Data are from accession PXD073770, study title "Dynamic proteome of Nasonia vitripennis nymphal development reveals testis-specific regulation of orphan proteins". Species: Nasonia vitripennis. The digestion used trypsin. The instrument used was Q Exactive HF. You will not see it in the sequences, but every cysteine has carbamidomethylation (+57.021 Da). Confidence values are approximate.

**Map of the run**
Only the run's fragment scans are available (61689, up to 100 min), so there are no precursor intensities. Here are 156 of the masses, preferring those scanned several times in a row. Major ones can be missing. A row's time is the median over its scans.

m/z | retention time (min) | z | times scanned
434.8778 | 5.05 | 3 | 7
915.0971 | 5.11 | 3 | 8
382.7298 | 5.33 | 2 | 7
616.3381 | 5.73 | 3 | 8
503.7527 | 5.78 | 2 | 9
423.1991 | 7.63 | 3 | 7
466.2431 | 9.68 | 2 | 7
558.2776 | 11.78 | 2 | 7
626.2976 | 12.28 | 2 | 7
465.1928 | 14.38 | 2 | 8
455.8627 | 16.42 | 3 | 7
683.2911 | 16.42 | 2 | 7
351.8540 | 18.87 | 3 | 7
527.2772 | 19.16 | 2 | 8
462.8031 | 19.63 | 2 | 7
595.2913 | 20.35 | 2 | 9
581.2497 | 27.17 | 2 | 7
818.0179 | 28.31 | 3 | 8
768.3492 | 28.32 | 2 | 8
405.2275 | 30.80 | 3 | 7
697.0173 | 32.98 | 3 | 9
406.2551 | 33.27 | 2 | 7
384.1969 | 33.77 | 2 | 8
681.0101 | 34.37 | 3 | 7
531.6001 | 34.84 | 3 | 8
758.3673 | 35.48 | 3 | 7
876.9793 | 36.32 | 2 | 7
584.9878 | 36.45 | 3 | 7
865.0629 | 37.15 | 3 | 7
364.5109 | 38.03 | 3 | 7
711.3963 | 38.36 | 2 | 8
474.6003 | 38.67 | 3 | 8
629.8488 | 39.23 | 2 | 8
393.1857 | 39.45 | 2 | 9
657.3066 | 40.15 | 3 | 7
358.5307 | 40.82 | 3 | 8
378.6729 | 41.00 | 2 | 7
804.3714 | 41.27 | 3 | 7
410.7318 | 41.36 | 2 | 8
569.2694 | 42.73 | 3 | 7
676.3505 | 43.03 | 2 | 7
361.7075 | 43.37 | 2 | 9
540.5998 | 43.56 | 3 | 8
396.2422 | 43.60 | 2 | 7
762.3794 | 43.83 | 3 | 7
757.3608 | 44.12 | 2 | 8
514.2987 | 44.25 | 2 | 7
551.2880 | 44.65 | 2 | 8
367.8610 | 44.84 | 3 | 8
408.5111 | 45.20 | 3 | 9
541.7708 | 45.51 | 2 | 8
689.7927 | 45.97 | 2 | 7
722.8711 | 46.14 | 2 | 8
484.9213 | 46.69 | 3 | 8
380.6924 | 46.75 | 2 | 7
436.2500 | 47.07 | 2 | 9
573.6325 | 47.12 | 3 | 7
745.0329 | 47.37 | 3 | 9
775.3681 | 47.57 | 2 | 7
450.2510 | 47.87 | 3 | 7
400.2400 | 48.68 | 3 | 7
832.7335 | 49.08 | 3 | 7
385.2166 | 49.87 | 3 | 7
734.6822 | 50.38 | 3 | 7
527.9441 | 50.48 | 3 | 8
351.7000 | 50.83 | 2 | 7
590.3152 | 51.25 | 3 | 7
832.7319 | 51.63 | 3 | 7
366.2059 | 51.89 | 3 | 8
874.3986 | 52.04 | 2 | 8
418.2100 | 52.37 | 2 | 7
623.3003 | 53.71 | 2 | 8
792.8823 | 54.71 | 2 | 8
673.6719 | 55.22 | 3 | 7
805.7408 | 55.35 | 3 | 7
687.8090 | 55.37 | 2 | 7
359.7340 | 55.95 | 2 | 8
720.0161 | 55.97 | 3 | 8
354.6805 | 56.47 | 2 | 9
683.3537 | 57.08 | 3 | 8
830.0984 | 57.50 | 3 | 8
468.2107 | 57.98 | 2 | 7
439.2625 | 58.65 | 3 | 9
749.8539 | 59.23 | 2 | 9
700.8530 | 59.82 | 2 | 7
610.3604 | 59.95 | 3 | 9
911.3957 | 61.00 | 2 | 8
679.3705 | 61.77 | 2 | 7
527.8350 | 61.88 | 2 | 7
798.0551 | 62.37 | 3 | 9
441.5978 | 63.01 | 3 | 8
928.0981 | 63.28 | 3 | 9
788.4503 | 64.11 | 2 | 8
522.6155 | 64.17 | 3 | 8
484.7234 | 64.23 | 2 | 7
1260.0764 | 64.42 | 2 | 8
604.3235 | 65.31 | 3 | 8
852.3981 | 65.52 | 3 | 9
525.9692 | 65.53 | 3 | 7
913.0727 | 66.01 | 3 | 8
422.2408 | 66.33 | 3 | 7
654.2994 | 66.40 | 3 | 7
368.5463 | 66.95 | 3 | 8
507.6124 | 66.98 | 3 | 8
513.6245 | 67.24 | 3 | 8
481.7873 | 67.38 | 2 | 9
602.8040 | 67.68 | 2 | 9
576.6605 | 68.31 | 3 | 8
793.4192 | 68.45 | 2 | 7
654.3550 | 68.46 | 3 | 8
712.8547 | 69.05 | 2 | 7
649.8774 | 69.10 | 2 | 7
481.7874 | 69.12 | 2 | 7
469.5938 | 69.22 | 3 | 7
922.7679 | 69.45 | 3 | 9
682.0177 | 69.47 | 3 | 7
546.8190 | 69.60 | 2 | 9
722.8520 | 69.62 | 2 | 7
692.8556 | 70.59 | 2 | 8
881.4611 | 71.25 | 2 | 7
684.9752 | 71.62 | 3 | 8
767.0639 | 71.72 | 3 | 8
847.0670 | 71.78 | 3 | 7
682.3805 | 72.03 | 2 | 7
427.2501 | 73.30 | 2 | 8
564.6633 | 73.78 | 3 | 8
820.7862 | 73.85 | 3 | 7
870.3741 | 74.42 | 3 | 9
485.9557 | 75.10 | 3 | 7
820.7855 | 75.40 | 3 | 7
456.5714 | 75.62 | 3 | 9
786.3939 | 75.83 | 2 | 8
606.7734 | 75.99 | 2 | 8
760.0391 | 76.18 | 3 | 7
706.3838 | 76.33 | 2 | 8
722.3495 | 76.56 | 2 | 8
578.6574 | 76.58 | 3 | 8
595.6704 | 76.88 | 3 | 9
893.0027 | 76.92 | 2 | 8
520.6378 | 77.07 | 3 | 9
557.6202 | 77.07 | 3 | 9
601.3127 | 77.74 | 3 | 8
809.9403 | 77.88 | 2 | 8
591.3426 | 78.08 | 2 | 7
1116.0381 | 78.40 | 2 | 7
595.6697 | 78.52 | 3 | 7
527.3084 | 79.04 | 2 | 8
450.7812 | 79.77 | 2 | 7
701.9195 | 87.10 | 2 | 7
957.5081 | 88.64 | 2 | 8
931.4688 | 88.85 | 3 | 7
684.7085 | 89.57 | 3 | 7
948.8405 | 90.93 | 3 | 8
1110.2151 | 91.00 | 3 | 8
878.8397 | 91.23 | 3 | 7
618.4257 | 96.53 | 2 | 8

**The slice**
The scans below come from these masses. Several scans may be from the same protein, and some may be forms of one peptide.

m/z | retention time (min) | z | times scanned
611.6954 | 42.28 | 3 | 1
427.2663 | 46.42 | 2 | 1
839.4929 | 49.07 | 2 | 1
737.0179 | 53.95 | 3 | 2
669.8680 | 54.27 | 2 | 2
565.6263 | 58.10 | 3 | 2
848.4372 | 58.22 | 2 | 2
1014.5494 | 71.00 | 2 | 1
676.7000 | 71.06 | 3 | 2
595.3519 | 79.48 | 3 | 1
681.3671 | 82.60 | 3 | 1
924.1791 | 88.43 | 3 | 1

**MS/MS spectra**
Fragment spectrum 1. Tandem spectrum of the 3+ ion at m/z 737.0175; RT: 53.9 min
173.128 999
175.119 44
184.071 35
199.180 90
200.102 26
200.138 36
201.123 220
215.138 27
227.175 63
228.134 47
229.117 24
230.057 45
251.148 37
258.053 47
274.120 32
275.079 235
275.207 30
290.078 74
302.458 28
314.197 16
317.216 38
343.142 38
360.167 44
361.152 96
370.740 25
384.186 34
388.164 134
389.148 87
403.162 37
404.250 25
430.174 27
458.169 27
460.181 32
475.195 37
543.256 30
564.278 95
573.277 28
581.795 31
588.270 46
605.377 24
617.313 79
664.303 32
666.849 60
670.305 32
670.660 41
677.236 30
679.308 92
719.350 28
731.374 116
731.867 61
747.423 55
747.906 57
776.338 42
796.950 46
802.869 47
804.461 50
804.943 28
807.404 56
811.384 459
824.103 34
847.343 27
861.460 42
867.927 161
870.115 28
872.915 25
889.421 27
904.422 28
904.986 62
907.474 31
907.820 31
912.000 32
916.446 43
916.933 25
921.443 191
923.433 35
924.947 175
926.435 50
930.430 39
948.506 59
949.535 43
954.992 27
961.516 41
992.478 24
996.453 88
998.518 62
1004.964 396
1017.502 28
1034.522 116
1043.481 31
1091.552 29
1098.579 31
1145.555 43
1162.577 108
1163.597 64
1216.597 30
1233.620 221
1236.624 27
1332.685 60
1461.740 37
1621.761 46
Proposed sequence: SICNICEVAQINKDCSGLK, probability 0.99
Ion assignments:
* 317.22 = y3
* 404.25 = y4
* 564.28 = y5
* 679.31 = y6
* 807.40 = y7
* 921.44 = y8
* 1034.52 = y9
* 1162.58 = y10
* 581.80 = y10++
* 1233.62 = y11
* 617.31 = y11++
* 1332.69 = y12
* 666.85 = y12++
* 1461.74 = y13
* 731.37 = y13++
* 1621.76 = y14
* 811.38 = y14++
* 867.93 = y15++
* 924.95 = y16++
* 1004.96 = y17++
* 201.12 = b2
* 361.15 = b3
* 475.20 = b4
* 904.42 = y8-NH3
* 1017.50 = y9-NH3
* 1145.56 = y10-NH3
* 573.28 = y10-NH3++
* 1216.60 = y11-NH3
* 802.87 = y14-NH3++
* 996.45 = y17-NH3++
* 343.14 = b3-H2O
* 458.17 = b4-NH3
* 173.13 = a2
* 200.10 = internal AQ
* 200.14 = internal NI-CO
* 228.13 = internal NI
* 229.12 = internal EV
* 274.12 = internal IC
* 275.08 = internal CN
* 290.08 = internal CE
* 388.16 = internal ICN
* 389.15 = internal CEV
* 403.16 = internal ICE
* 460.18 = internal CEVA

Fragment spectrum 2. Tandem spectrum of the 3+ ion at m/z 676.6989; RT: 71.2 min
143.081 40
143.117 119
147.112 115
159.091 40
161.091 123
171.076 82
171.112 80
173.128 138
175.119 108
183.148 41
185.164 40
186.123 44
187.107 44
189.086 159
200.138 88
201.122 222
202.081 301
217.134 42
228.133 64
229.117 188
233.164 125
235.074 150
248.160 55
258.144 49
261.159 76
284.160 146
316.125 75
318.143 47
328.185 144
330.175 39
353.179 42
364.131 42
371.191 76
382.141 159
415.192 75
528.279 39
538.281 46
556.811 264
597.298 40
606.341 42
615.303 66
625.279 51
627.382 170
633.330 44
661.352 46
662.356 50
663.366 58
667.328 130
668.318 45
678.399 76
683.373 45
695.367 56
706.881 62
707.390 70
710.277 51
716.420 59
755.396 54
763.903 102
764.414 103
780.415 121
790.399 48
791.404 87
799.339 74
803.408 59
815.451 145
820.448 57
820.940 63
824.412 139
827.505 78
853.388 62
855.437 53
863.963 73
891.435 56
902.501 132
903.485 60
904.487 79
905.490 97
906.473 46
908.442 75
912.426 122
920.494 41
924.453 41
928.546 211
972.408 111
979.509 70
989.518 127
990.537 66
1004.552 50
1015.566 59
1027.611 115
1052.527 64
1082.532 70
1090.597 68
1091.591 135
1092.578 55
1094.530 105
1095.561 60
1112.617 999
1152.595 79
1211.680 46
Proposed sequence: TSLSLNSNVPSLHNYLLR, probability 0.99
Ion assignments:
* 175.12 = y1
* 678.40 = y5
* 815.45 = y6
* 928.55 = y7
* 1015.57 = y8
* 1112.62 = y9
* 556.81 = y9++
* 1211.68 = y10
* 606.34 = y10++
* 663.37 = y11++
* 706.88 = y12++
* 763.90 = y13++
* 820.45 = y14++
* 863.96 = y15++
* 920.49 = y16++
* 189.09 = b2
* 755.40 = y13-NH3++
* 855.44 = y15-NH3++
* 171.08 = b2-H2O
* 284.16 = b3-H2O
* 371.19 = b4-H2O
* 1082.53 = b11-H2O
* 667.33 = b13-NH3++
* 161.09 = a2
* 316.13 = internal NSN
* 415.19 = internal NSNV

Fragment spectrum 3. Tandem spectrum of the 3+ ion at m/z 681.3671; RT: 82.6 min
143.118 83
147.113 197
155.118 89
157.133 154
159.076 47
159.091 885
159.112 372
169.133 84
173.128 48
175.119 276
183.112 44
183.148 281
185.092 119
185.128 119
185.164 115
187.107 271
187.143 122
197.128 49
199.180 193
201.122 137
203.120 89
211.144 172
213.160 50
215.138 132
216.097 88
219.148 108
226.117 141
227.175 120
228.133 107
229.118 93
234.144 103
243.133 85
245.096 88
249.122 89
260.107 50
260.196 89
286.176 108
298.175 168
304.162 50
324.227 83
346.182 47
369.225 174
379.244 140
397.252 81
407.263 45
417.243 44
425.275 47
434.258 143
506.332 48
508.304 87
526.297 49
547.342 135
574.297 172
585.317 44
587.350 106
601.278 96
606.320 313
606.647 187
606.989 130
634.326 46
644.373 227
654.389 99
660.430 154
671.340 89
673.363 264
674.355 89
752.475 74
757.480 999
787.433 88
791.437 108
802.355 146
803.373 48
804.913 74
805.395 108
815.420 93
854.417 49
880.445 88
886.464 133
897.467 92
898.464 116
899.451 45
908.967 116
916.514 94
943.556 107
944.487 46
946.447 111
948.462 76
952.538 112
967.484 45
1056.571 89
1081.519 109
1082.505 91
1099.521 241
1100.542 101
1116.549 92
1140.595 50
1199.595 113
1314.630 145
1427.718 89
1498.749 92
Proposed sequence: SPIPISTSDSNWPLLTVSK, probability 0.99
Ion assignments:
* 147.11 = y1
* 234.14 = y2
* 434.26 = y4
* 547.34 = y5
* 660.43 = y6
* 757.48 = y7
* 379.24 = y7++
* 943.56 = y8
* 185.09 = b2
* 298.18 = b3
* 508.30 = b5
* 1099.52 = b11
* 815.42 = y15-H2O++
* 880.45 = b9-H2O
* 967.48 = b10-H2O
* 1081.52 = b11-H2O
* 1082.51 = b11-NH3
* 324.23 = internal IPI
* 425.28 = internal PLLT
* 601.28 = internal PISTSD
* 159.09 = Imm-W
Likely co-fragmented peptide: SVVMQALDSCAELLEHLK, charge 3, m/z 681.68; its peaks: b2 187.11, y2 260.20, b3 286.18, y3 397.25, y4 526.30, y8 952.54, y11 1314.63, y12 1427.72, y13 1498.75

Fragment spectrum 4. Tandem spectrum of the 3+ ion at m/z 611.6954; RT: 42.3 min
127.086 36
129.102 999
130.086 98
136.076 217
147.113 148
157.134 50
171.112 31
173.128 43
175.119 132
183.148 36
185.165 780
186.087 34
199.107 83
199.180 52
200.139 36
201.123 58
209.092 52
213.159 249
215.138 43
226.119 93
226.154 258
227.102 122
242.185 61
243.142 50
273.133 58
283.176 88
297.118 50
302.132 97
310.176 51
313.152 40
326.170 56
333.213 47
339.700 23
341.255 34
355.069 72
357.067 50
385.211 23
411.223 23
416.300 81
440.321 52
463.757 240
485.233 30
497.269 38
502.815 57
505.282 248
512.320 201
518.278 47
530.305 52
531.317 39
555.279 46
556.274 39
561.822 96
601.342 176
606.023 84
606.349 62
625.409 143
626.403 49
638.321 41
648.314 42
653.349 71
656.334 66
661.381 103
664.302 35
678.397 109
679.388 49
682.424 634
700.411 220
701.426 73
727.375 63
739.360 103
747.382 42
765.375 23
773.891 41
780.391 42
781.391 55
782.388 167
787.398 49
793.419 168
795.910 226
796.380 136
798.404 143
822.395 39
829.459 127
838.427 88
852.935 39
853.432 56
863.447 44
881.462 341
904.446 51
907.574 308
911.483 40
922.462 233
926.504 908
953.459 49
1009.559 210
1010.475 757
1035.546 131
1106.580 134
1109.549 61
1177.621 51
Proposed sequence: RLLELGPKPEVAQQVR, probability 0.99
Ion assignments:
* 175.12 = y1
* 530.31 = y4
* 601.34 = y5
* 700.41 = y6
* 829.46 = y7
* 926.50 = y8
* 463.76 = y8++
* 661.38 = y12++
* 512.32 = b4
* 625.41 = b5
* 682.42 = b6
* 907.57 = b8
* 502.82 = b9++
* 127.09 = b2-NH3++
* 606.02 = parent-NH3+++
* 283.18 = internal GPK
* 326.17 = internal PEV
Likely co-fragmented peptide: LVGDVNYESVK, charge 2, m/z 611.82; its peaks: y1 147.11, b2 213.16, y3 333.21, b4 385.21, y6 739.36, y7 838.43, y8 953.46, y9 1010.48, y10 1109.55

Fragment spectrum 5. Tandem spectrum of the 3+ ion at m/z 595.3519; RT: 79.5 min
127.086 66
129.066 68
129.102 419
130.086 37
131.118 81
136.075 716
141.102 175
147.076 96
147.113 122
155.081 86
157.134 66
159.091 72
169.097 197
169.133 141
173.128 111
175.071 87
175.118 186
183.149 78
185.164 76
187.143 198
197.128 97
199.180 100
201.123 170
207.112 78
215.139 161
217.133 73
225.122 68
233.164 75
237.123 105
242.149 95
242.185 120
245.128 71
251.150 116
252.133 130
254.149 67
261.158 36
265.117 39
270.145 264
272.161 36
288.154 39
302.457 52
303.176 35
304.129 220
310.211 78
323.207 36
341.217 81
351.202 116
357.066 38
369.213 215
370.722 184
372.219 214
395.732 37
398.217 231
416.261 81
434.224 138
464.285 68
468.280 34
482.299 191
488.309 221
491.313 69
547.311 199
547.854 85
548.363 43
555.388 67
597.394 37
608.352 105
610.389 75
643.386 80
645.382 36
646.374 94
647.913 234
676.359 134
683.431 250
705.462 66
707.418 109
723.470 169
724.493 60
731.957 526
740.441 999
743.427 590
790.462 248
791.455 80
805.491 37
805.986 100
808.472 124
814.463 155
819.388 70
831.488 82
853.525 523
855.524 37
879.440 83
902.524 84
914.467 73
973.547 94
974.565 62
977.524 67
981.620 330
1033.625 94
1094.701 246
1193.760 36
Proposed sequence: SSFPATVLKLPNLIQR, probability 0.99
Ion assignments:
* 175.12 = y1
* 303.18 = y2
* 416.26 = y3
* 643.39 = y5
* 740.44 = y6
* 370.72 = y6++
* 853.53 = y7
* 981.62 = y8
* 491.31 = y8++
* 1094.70 = y9
* 547.85 = y9++
* 1193.76 = y10
* 597.39 = y10++
* 647.91 = y11++
* 683.43 = y12++
* 731.96 = y13++
* 488.31 = y13+++
* 805.49 = y14++
* 175.07 = b2
* 304.13 = b3-H2O
* 147.08 = a2
* 252.13 = internal PAT-H2O
* 254.15 = internal ATV-H2O
* 270.15 = internal PAT
* 272.16 = internal ATV
* 341.22 = internal NLI
* 369.21 = internal PATV
* 482.30 = internal PATVL
* 610.39 = internal PATVLK
Likely co-fragmented peptide: IHFPLVTYAPVISAEK, charge 3, m/z 595.67; its peaks: y1 147.11, b2 251.15, b3 398.22, y4 434.22, y5 547.31, b5 608.35, y6 646.37, b6 707.42, y7 743.43, b7 808.47, y8 814.46, y9 977.52

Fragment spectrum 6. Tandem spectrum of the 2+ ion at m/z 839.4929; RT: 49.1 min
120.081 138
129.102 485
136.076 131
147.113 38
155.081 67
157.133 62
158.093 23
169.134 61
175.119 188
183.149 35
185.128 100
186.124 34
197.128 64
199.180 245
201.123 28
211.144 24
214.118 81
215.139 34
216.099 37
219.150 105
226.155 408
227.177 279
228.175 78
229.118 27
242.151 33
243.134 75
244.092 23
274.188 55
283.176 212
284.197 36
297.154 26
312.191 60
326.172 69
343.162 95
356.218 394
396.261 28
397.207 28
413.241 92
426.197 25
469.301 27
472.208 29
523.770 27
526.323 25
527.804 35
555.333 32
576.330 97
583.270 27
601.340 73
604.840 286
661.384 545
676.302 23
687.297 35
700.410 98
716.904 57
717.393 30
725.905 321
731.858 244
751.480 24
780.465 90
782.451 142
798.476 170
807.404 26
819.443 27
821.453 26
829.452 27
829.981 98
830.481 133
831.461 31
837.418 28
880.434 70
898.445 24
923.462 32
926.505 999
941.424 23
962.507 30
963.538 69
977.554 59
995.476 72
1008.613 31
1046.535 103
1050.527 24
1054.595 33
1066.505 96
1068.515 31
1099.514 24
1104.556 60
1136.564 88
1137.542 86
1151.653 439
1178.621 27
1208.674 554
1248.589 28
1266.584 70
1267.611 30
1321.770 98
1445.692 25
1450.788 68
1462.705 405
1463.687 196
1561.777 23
Proposed sequence: LLELGPKPEVAQQVR via the M+1 peak, probability 0.99
Ion assignments:
* 175.12 = y1
* 274.19 = y2
* 601.34 = y5
* 700.41 = y6
* 829.45 = y7
* 926.51 = y8
* 1054.60 = y9
* 527.80 = y9++
* 1151.65 = y10
* 576.33 = y10++
* 1208.67 = y11
* 604.84 = y11++
* 1321.77 = y12
* 661.38 = y12++
* 725.91 = y13++
* 782.45 = y14++
* 227.18 = b2
* 356.22 = b3
* 469.30 = b4
* 526.32 = b5
* 158.09 = y1-NH3
* 716.90 = y13-H2O++
* 717.39 = y13-NH3++
* 199.18 = a2
* 829.98 = parent-H2O++
* 830.48 = parent-NH3++
* 155.08 = internal GP
* 201.12 = internal EV-CO
* 215.14 = internal LE-CO
* 226.16 = internal PK
* 229.12 = internal EV
* 243.13 = internal LE
* 283.18 = internal GPK
* 326.17 = internal PEV
* 396.26 = internal LGPK
* 397.21 = internal ELGP
* 413.24 = internal LELG

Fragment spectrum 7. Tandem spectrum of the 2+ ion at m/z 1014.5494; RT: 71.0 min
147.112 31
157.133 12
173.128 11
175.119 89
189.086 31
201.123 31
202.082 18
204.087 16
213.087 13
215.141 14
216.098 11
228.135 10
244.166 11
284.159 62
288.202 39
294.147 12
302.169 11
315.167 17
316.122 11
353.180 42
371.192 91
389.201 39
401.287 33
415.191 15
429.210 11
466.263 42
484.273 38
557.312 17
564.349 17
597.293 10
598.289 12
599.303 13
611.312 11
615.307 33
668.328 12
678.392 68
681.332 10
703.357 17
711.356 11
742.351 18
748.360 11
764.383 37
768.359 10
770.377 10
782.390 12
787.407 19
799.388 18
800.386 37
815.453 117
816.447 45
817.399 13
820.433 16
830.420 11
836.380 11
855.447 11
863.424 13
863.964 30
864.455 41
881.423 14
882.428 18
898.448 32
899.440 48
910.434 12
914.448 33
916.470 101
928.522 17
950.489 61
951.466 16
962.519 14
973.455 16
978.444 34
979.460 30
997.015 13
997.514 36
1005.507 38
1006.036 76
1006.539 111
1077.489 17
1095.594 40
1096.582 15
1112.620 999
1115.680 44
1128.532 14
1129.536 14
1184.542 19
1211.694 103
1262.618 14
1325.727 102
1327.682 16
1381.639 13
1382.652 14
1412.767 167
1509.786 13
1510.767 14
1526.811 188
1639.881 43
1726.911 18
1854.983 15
Same neutral mass as scan 2, at another charge and at about the same time. The peaks in common include scan 2's b2, y1, y5, y6, y9, y10 and y15++.
Proposed sequence: TSLSLNSNVPSLHNYLLR, probability 0.99
Ion assignments:
* 175.12 = y1
* 288.20 = y2
* 401.29 = y3
* 564.35 = y4
* 678.39 = y5
* 815.45 = y6
* 928.52 = y7
* 1112.62 = y9
* 1211.69 = y10
* 1325.73 = y11
* 1412.77 = y12
* 1526.81 = y13
* 1639.88 = y14
* 1726.91 = y15
* 863.96 = y15++
* 189.09 = b2
* 302.17 = b3
* 389.20 = b4
* 703.36 = b7
* 817.40 = b8
* 916.47 = b9
* 1095.59 = y9-NH3
* 1509.79 = y13-NH3
* 855.45 = y15-NH3++
* 284.16 = b3-H2O
* 371.19 = b4-H2O
* 484.27 = b5-H2O
* 599.30 = b6-NH3
* 799.39 = b8-H2O
* 800.39 = b8-NH3
* 898.45 = b9-H2O
* 899.44 = b9-NH3
* 1006.04 = parent-NH3++
* 173.13 = internal SL-CO
* 201.12 = internal SL
* 202.08 = internal NS
* 228.14 = internal LN
* 315.17 = internal SLN
* 316.12 = internal NSN
* 415.19 = internal NSNV
* 429.21 = internal LNSN
* 1006.54 = parent-NH3++ isotope

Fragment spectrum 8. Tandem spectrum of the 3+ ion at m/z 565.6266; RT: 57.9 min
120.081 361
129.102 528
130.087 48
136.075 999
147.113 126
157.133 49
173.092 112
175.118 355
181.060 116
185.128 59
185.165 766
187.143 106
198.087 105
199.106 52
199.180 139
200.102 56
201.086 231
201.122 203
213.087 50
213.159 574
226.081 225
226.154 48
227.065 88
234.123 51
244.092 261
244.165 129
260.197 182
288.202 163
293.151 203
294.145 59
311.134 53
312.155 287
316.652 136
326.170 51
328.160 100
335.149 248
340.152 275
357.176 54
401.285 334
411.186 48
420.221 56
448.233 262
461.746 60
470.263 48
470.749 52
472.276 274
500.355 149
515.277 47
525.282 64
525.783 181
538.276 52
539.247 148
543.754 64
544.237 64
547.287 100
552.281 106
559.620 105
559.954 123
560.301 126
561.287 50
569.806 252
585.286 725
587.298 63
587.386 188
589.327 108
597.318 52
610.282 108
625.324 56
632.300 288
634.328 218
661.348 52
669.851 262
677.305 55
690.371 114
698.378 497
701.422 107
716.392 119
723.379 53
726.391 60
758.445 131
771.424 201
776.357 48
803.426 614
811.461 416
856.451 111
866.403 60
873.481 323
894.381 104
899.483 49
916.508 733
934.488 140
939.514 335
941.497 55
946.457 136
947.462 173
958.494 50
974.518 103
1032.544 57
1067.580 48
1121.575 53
Proposed sequence: QDIAEAQQLIHICR, probability 0.99
Ion assignments:
* 175.12 = y1
* 335.15 = y2
* 448.23 = y3
* 585.29 = y4
* 293.15 = y4++
* 698.38 = y5
* 811.46 = y6
* 939.51 = y7
* 470.26 = y7++
* 1067.58 = y8
* 569.81 = y9++
* 634.33 = y10++
* 669.85 = y11++
* 726.39 = y12++
* 244.09 = b2
* 357.18 = b3
* 461.75 = y7-NH3++
* 525.78 = y8-NH3++
* 1121.58 = y9-NH3
* 561.29 = y9-NH3++
* 625.32 = y10-H2O++
* 226.08 = b2-H2O
* 227.07 = b2-NH3
* 340.15 = b3-NH3
* 411.19 = b4-NH3
* 539.25 = b5-H2O
* 610.28 = b6-H2O
* 866.40 = b8-H2O
* 559.62 = parent-H2O+++
* 559.95 = parent-NH3+++
* 328.16 = internal AQQ

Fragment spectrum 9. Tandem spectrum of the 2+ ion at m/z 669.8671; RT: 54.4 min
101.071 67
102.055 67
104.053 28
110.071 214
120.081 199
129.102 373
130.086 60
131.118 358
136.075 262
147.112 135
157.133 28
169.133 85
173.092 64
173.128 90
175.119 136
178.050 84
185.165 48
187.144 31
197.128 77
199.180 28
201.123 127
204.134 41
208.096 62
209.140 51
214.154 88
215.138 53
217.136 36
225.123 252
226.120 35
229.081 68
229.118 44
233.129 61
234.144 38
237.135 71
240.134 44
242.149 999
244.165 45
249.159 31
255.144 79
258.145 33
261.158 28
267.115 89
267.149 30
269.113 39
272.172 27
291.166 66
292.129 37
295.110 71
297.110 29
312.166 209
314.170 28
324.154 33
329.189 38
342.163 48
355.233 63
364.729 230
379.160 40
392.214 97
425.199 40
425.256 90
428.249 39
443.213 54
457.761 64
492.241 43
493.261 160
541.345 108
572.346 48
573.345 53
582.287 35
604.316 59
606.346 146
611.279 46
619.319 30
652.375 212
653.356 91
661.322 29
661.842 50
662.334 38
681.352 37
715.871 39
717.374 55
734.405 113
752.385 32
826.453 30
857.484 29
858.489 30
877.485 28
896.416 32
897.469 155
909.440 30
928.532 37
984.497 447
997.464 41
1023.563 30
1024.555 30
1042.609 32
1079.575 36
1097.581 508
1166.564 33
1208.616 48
Proposed sequence: LQISYQLTTSGK, probability 0.99
Ion assignments:
* 147.11 = y1
* 204.13 = y2
* 291.17 = y3
* 392.21 = y4
* 493.26 = y5
* 606.35 = y6
* 734.41 = y7
* 897.47 = y8
* 984.50 = y9
* 1097.58 = y10
* 242.15 = b2
* 355.23 = b3
* 129.10 = y1-H2O
* 130.09 = y1-NH3
* 717.37 = y7-NH3
* 1079.58 = y10-H2O
* 1208.62 = y11-NH3
* 604.32 = y11-H2O++
* 225.12 = b2-NH3
* 214.15 = a2
* 173.13 = internal IS-CO
* 187.14 = internal LT-CO
* 197.13 = internal LT-H2O
* 201.12 = internal IS
* 215.14 = internal LT
* 292.13 = internal YQ
* 379.16 = internal SYQ
* 492.24 = internal QISY
* 101.07 = Imm-Q
* 136.08 = Imm-Y

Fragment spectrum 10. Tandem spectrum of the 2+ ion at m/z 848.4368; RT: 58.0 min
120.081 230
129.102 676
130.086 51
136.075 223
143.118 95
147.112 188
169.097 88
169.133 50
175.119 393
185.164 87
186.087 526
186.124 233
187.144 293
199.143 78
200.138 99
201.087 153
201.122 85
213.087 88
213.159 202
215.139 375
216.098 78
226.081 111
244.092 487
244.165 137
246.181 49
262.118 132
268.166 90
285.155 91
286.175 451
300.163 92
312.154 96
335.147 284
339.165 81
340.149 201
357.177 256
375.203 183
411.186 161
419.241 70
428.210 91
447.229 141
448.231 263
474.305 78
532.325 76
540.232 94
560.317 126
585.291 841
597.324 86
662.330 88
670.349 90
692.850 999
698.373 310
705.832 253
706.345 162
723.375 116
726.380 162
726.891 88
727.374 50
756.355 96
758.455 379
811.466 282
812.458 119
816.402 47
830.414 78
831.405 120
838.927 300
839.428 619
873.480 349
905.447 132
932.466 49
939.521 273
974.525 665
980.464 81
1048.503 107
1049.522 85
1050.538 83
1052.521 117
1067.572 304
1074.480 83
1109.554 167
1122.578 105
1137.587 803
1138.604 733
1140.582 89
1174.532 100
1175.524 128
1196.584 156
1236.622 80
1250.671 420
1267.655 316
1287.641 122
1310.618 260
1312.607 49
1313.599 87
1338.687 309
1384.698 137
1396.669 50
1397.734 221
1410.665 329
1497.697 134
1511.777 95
Proposed sequence: QDIAEAQQLIHICR via the M+1 peak, probability 0.99
Ion assignments:
* 175.12 = y1
* 335.15 = y2
* 448.23 = y3
* 585.29 = y4
* 698.37 = y5
* 811.47 = y6
* 939.52 = y7
* 1067.57 = y8
* 1138.60 = y9
* 1267.66 = y10
* 1338.69 = y11
* 726.38 = y12++
* 244.09 = b2
* 357.18 = b3
* 428.21 = b4
* 756.36 = b7
* 1050.54 = y8-NH3
* 226.08 = b2-H2O
* 339.17 = b3-H2O
* 340.15 = b3-NH3
* 411.19 = b4-NH3
* 540.23 = b5-NH3
* 980.46 = b9-NH3
* 216.10 = a2
* 838.93 = parent-H2O++
* 839.43 = parent-NH3++

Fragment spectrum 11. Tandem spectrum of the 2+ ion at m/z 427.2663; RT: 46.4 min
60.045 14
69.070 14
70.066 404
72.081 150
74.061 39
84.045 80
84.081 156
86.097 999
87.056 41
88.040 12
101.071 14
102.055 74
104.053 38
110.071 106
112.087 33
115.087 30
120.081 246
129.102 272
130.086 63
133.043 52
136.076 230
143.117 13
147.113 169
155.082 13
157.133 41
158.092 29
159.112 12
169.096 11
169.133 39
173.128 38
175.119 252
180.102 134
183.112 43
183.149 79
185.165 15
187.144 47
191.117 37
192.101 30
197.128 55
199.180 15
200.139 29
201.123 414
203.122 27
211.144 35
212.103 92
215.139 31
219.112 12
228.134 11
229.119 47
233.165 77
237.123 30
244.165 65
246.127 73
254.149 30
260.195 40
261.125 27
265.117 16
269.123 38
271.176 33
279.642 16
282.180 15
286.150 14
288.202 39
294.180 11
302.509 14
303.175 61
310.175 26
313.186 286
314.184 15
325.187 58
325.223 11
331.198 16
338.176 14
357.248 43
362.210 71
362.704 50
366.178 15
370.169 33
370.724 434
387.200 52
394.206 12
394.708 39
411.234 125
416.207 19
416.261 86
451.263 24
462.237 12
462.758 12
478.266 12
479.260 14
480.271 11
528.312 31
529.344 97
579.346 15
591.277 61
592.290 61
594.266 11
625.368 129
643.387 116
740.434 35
Relative to scan 5, this peptide measures about 930.52 Da lighter. Shared peaks include that scan's y1, y2, y3, y5, y6 and y6++.
Proposed sequence: LPNLIQR, probability 0.99
Ion assignments:
* 175.12 = y1
* 303.18 = y2
* 416.26 = y3
* 529.34 = y4
* 643.39 = y5
* 740.43 = y6
* 370.72 = y6++
* 211.14 = b2
* 325.19 = b3
* 158.09 = y1-NH3
* 286.15 = y2-NH3
* 362.21 = y6-NH3++
* 183.15 = a2
* 70.07 = Imm-P
* 84.05 = Imm-Q-NH3
* 86.10 = Imm-L/I
* 87.06 = Imm-N
* 101.07 = Imm-Q
* 112.09 = Imm-R-NH3

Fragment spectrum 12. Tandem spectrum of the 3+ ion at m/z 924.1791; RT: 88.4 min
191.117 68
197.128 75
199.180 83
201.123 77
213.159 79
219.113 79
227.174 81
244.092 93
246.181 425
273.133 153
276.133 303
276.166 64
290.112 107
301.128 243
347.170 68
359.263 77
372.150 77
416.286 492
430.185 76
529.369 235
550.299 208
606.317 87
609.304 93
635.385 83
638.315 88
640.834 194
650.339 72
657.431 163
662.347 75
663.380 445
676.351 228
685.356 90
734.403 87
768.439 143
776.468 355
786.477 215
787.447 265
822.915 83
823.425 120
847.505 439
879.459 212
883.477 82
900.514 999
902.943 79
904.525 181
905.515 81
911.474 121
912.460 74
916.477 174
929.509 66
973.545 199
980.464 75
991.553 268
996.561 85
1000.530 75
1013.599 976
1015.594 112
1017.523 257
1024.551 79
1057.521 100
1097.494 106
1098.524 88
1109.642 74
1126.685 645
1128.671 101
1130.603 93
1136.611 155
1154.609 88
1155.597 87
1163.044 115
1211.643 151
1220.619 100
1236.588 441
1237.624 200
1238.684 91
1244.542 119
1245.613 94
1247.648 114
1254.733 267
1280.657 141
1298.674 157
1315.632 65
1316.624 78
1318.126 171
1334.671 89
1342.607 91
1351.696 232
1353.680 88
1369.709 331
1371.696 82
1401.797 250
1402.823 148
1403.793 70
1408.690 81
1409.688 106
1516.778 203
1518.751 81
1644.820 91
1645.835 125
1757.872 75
Proposed sequence: LAIDHILAGSYGSAFQLLNEQLGIVK, probability 0.99
Ion assignments:
* 246.18 = y2
* 359.26 = y3
* 416.29 = y4
* 529.37 = y5
* 657.43 = y6
* 786.48 = y7
* 900.51 = y8
* 1013.60 = y9
* 1126.69 = y10
* 1254.73 = y11
* 1401.80 = y12
* 550.30 = b5
* 663.38 = b6
* 776.47 = b7
* 847.51 = b8
* 904.53 = b9
* 991.55 = b10
* 1154.61 = b11
* 1211.64 = b12
* 606.32 = b12++
* 1298.67 = b13
* 1369.71 = b14
* 685.36 = b14++
* 1516.78 = b15
* 1644.82 = b16
* 822.92 = b16++
* 879.46 = b17++
* 883.48 = y8-NH3
* 996.56 = y9-NH3
* 1109.64 = y10-NH3
* 973.55 = b10-H2O
* 1136.61 = b11-H2O
* 1280.66 = b13-H2O
* 640.83 = b13-H2O++
* 1351.70 = b14-H2O
* 676.35 = b14-H2O++
* 635.39 = a6
* 191.12 = internal AF-CO
* 199.18 = internal IL-CO
* 213.16 = internal IV
* 219.11 = internal AF
* 227.17 = internal IL
* 244.09 = internal NE
* 276.13 = internal FQ
* 347.17 = internal AFQ
* 372.15 = internal NEQ
* 1645.84 = b16 isotope

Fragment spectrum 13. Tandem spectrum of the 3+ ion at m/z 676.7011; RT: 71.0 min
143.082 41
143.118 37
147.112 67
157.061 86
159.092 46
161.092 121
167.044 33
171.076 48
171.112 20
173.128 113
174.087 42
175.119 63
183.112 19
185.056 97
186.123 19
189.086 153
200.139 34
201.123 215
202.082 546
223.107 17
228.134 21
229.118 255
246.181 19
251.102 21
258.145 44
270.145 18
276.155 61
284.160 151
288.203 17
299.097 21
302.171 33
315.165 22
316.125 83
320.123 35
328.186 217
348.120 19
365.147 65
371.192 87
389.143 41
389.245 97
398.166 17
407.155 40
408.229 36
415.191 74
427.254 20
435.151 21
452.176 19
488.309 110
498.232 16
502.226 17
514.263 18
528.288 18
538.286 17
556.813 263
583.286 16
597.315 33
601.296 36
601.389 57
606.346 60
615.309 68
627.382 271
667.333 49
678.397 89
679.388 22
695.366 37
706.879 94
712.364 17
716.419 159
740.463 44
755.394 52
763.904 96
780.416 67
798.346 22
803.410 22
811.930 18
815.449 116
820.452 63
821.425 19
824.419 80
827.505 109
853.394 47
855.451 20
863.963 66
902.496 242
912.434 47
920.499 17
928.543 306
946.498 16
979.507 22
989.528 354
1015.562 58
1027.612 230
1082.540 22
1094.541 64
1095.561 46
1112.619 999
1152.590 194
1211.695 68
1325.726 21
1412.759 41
Same neutral mass as scan 7, at another charge and at about the same time. Recurring here: scan 7's y5, y6, y7, y9, y10, y11, y12 and y15++.
Proposed sequence: TSLSLNSNVPSLHNYLLR, probability 0.99
Ion assignments:
* 175.12 = y1
* 288.20 = y2
* 678.40 = y5
* 815.45 = y6
* 408.23 = y6++
* 928.54 = y7
* 1015.56 = y8
* 1112.62 = y9
* 556.81 = y9++
* 1211.70 = y10
* 606.35 = y10++
* 1325.73 = y11
* 1412.76 = y12
* 706.88 = y12++
* 763.90 = y13++
* 820.45 = y14++
* 863.96 = y15++
* 920.50 = y16++
* 189.09 = b2
* 302.17 = b3
* 755.39 = y13-NH3++
* 811.93 = y14-NH3++
* 855.45 = y15-NH3++
* 171.08 = b2-H2O
* 284.16 = b3-H2O
* 371.19 = b4-H2O
* 1082.54 = b11-H2O
* 667.33 = b13-NH3++
* 161.09 = a2
* 315.17 = internal SLN
* 316.13 = internal NSN
* 415.19 = internal NSNV

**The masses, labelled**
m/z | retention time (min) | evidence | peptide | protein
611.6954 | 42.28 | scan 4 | RLLELGPKPEVAQQVR | Coatomer subunit alpha (A0A7M7H8T3)
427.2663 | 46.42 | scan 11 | LPNLIQR | Coatomer subunit alpha (A0A7M7H8T3)
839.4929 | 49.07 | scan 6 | LLELGPKPEVAQQVR via the M+1 peak | Coatomer subunit alpha (A0A7M7H8T3)
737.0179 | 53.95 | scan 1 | SICNICEVAQINKDCSGLK | Coatomer subunit alpha (A0A7M7H8T3)
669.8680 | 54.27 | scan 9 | LQISYQLTTSGK | Coatomer subunit alpha (A0A7M7H8T3)
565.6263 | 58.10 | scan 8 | QDIAEAQQLIHICR | Coatomer subunit alpha (A0A7M7H8T3)
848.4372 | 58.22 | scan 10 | QDIAEAQQLIHICR via the M+1 peak | Coatomer subunit alpha (A0A7M7H8T3)
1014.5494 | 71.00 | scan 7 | TSLSLNSNVPSLHNYLLR | Coatomer subunit alpha (A0A7M7H8T3)
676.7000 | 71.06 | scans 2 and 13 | TSLSLNSNVPSLHNYLLR | Coatomer subunit alpha (A0A7M7H8T3)
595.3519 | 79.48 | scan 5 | SSFPATVLKLPNLIQR | Coatomer subunit alpha (A0A7M7H8T3)
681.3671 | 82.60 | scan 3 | SPIPISTSDSNWPLLTVSK | Coatomer subunit alpha (A0A7M7H8T3)
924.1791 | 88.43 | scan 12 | LAIDHILAGSYGSAFQLLNEQLGIVK | Coatomer subunit alpha (A0A7M7H8T3)

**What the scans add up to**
- Scans 1, 2, 3, 4, 5, 6, 7, 8, 9, 10, 11, 12 and 13: 10 peptides of Coatomer subunit alpha (A0A7M7H8T3). These scans cover residues 798-816, 923-948, 965-982, 991-1018, 1042-1055, 1124-1139 and 1196-1214 of its 1221 residues.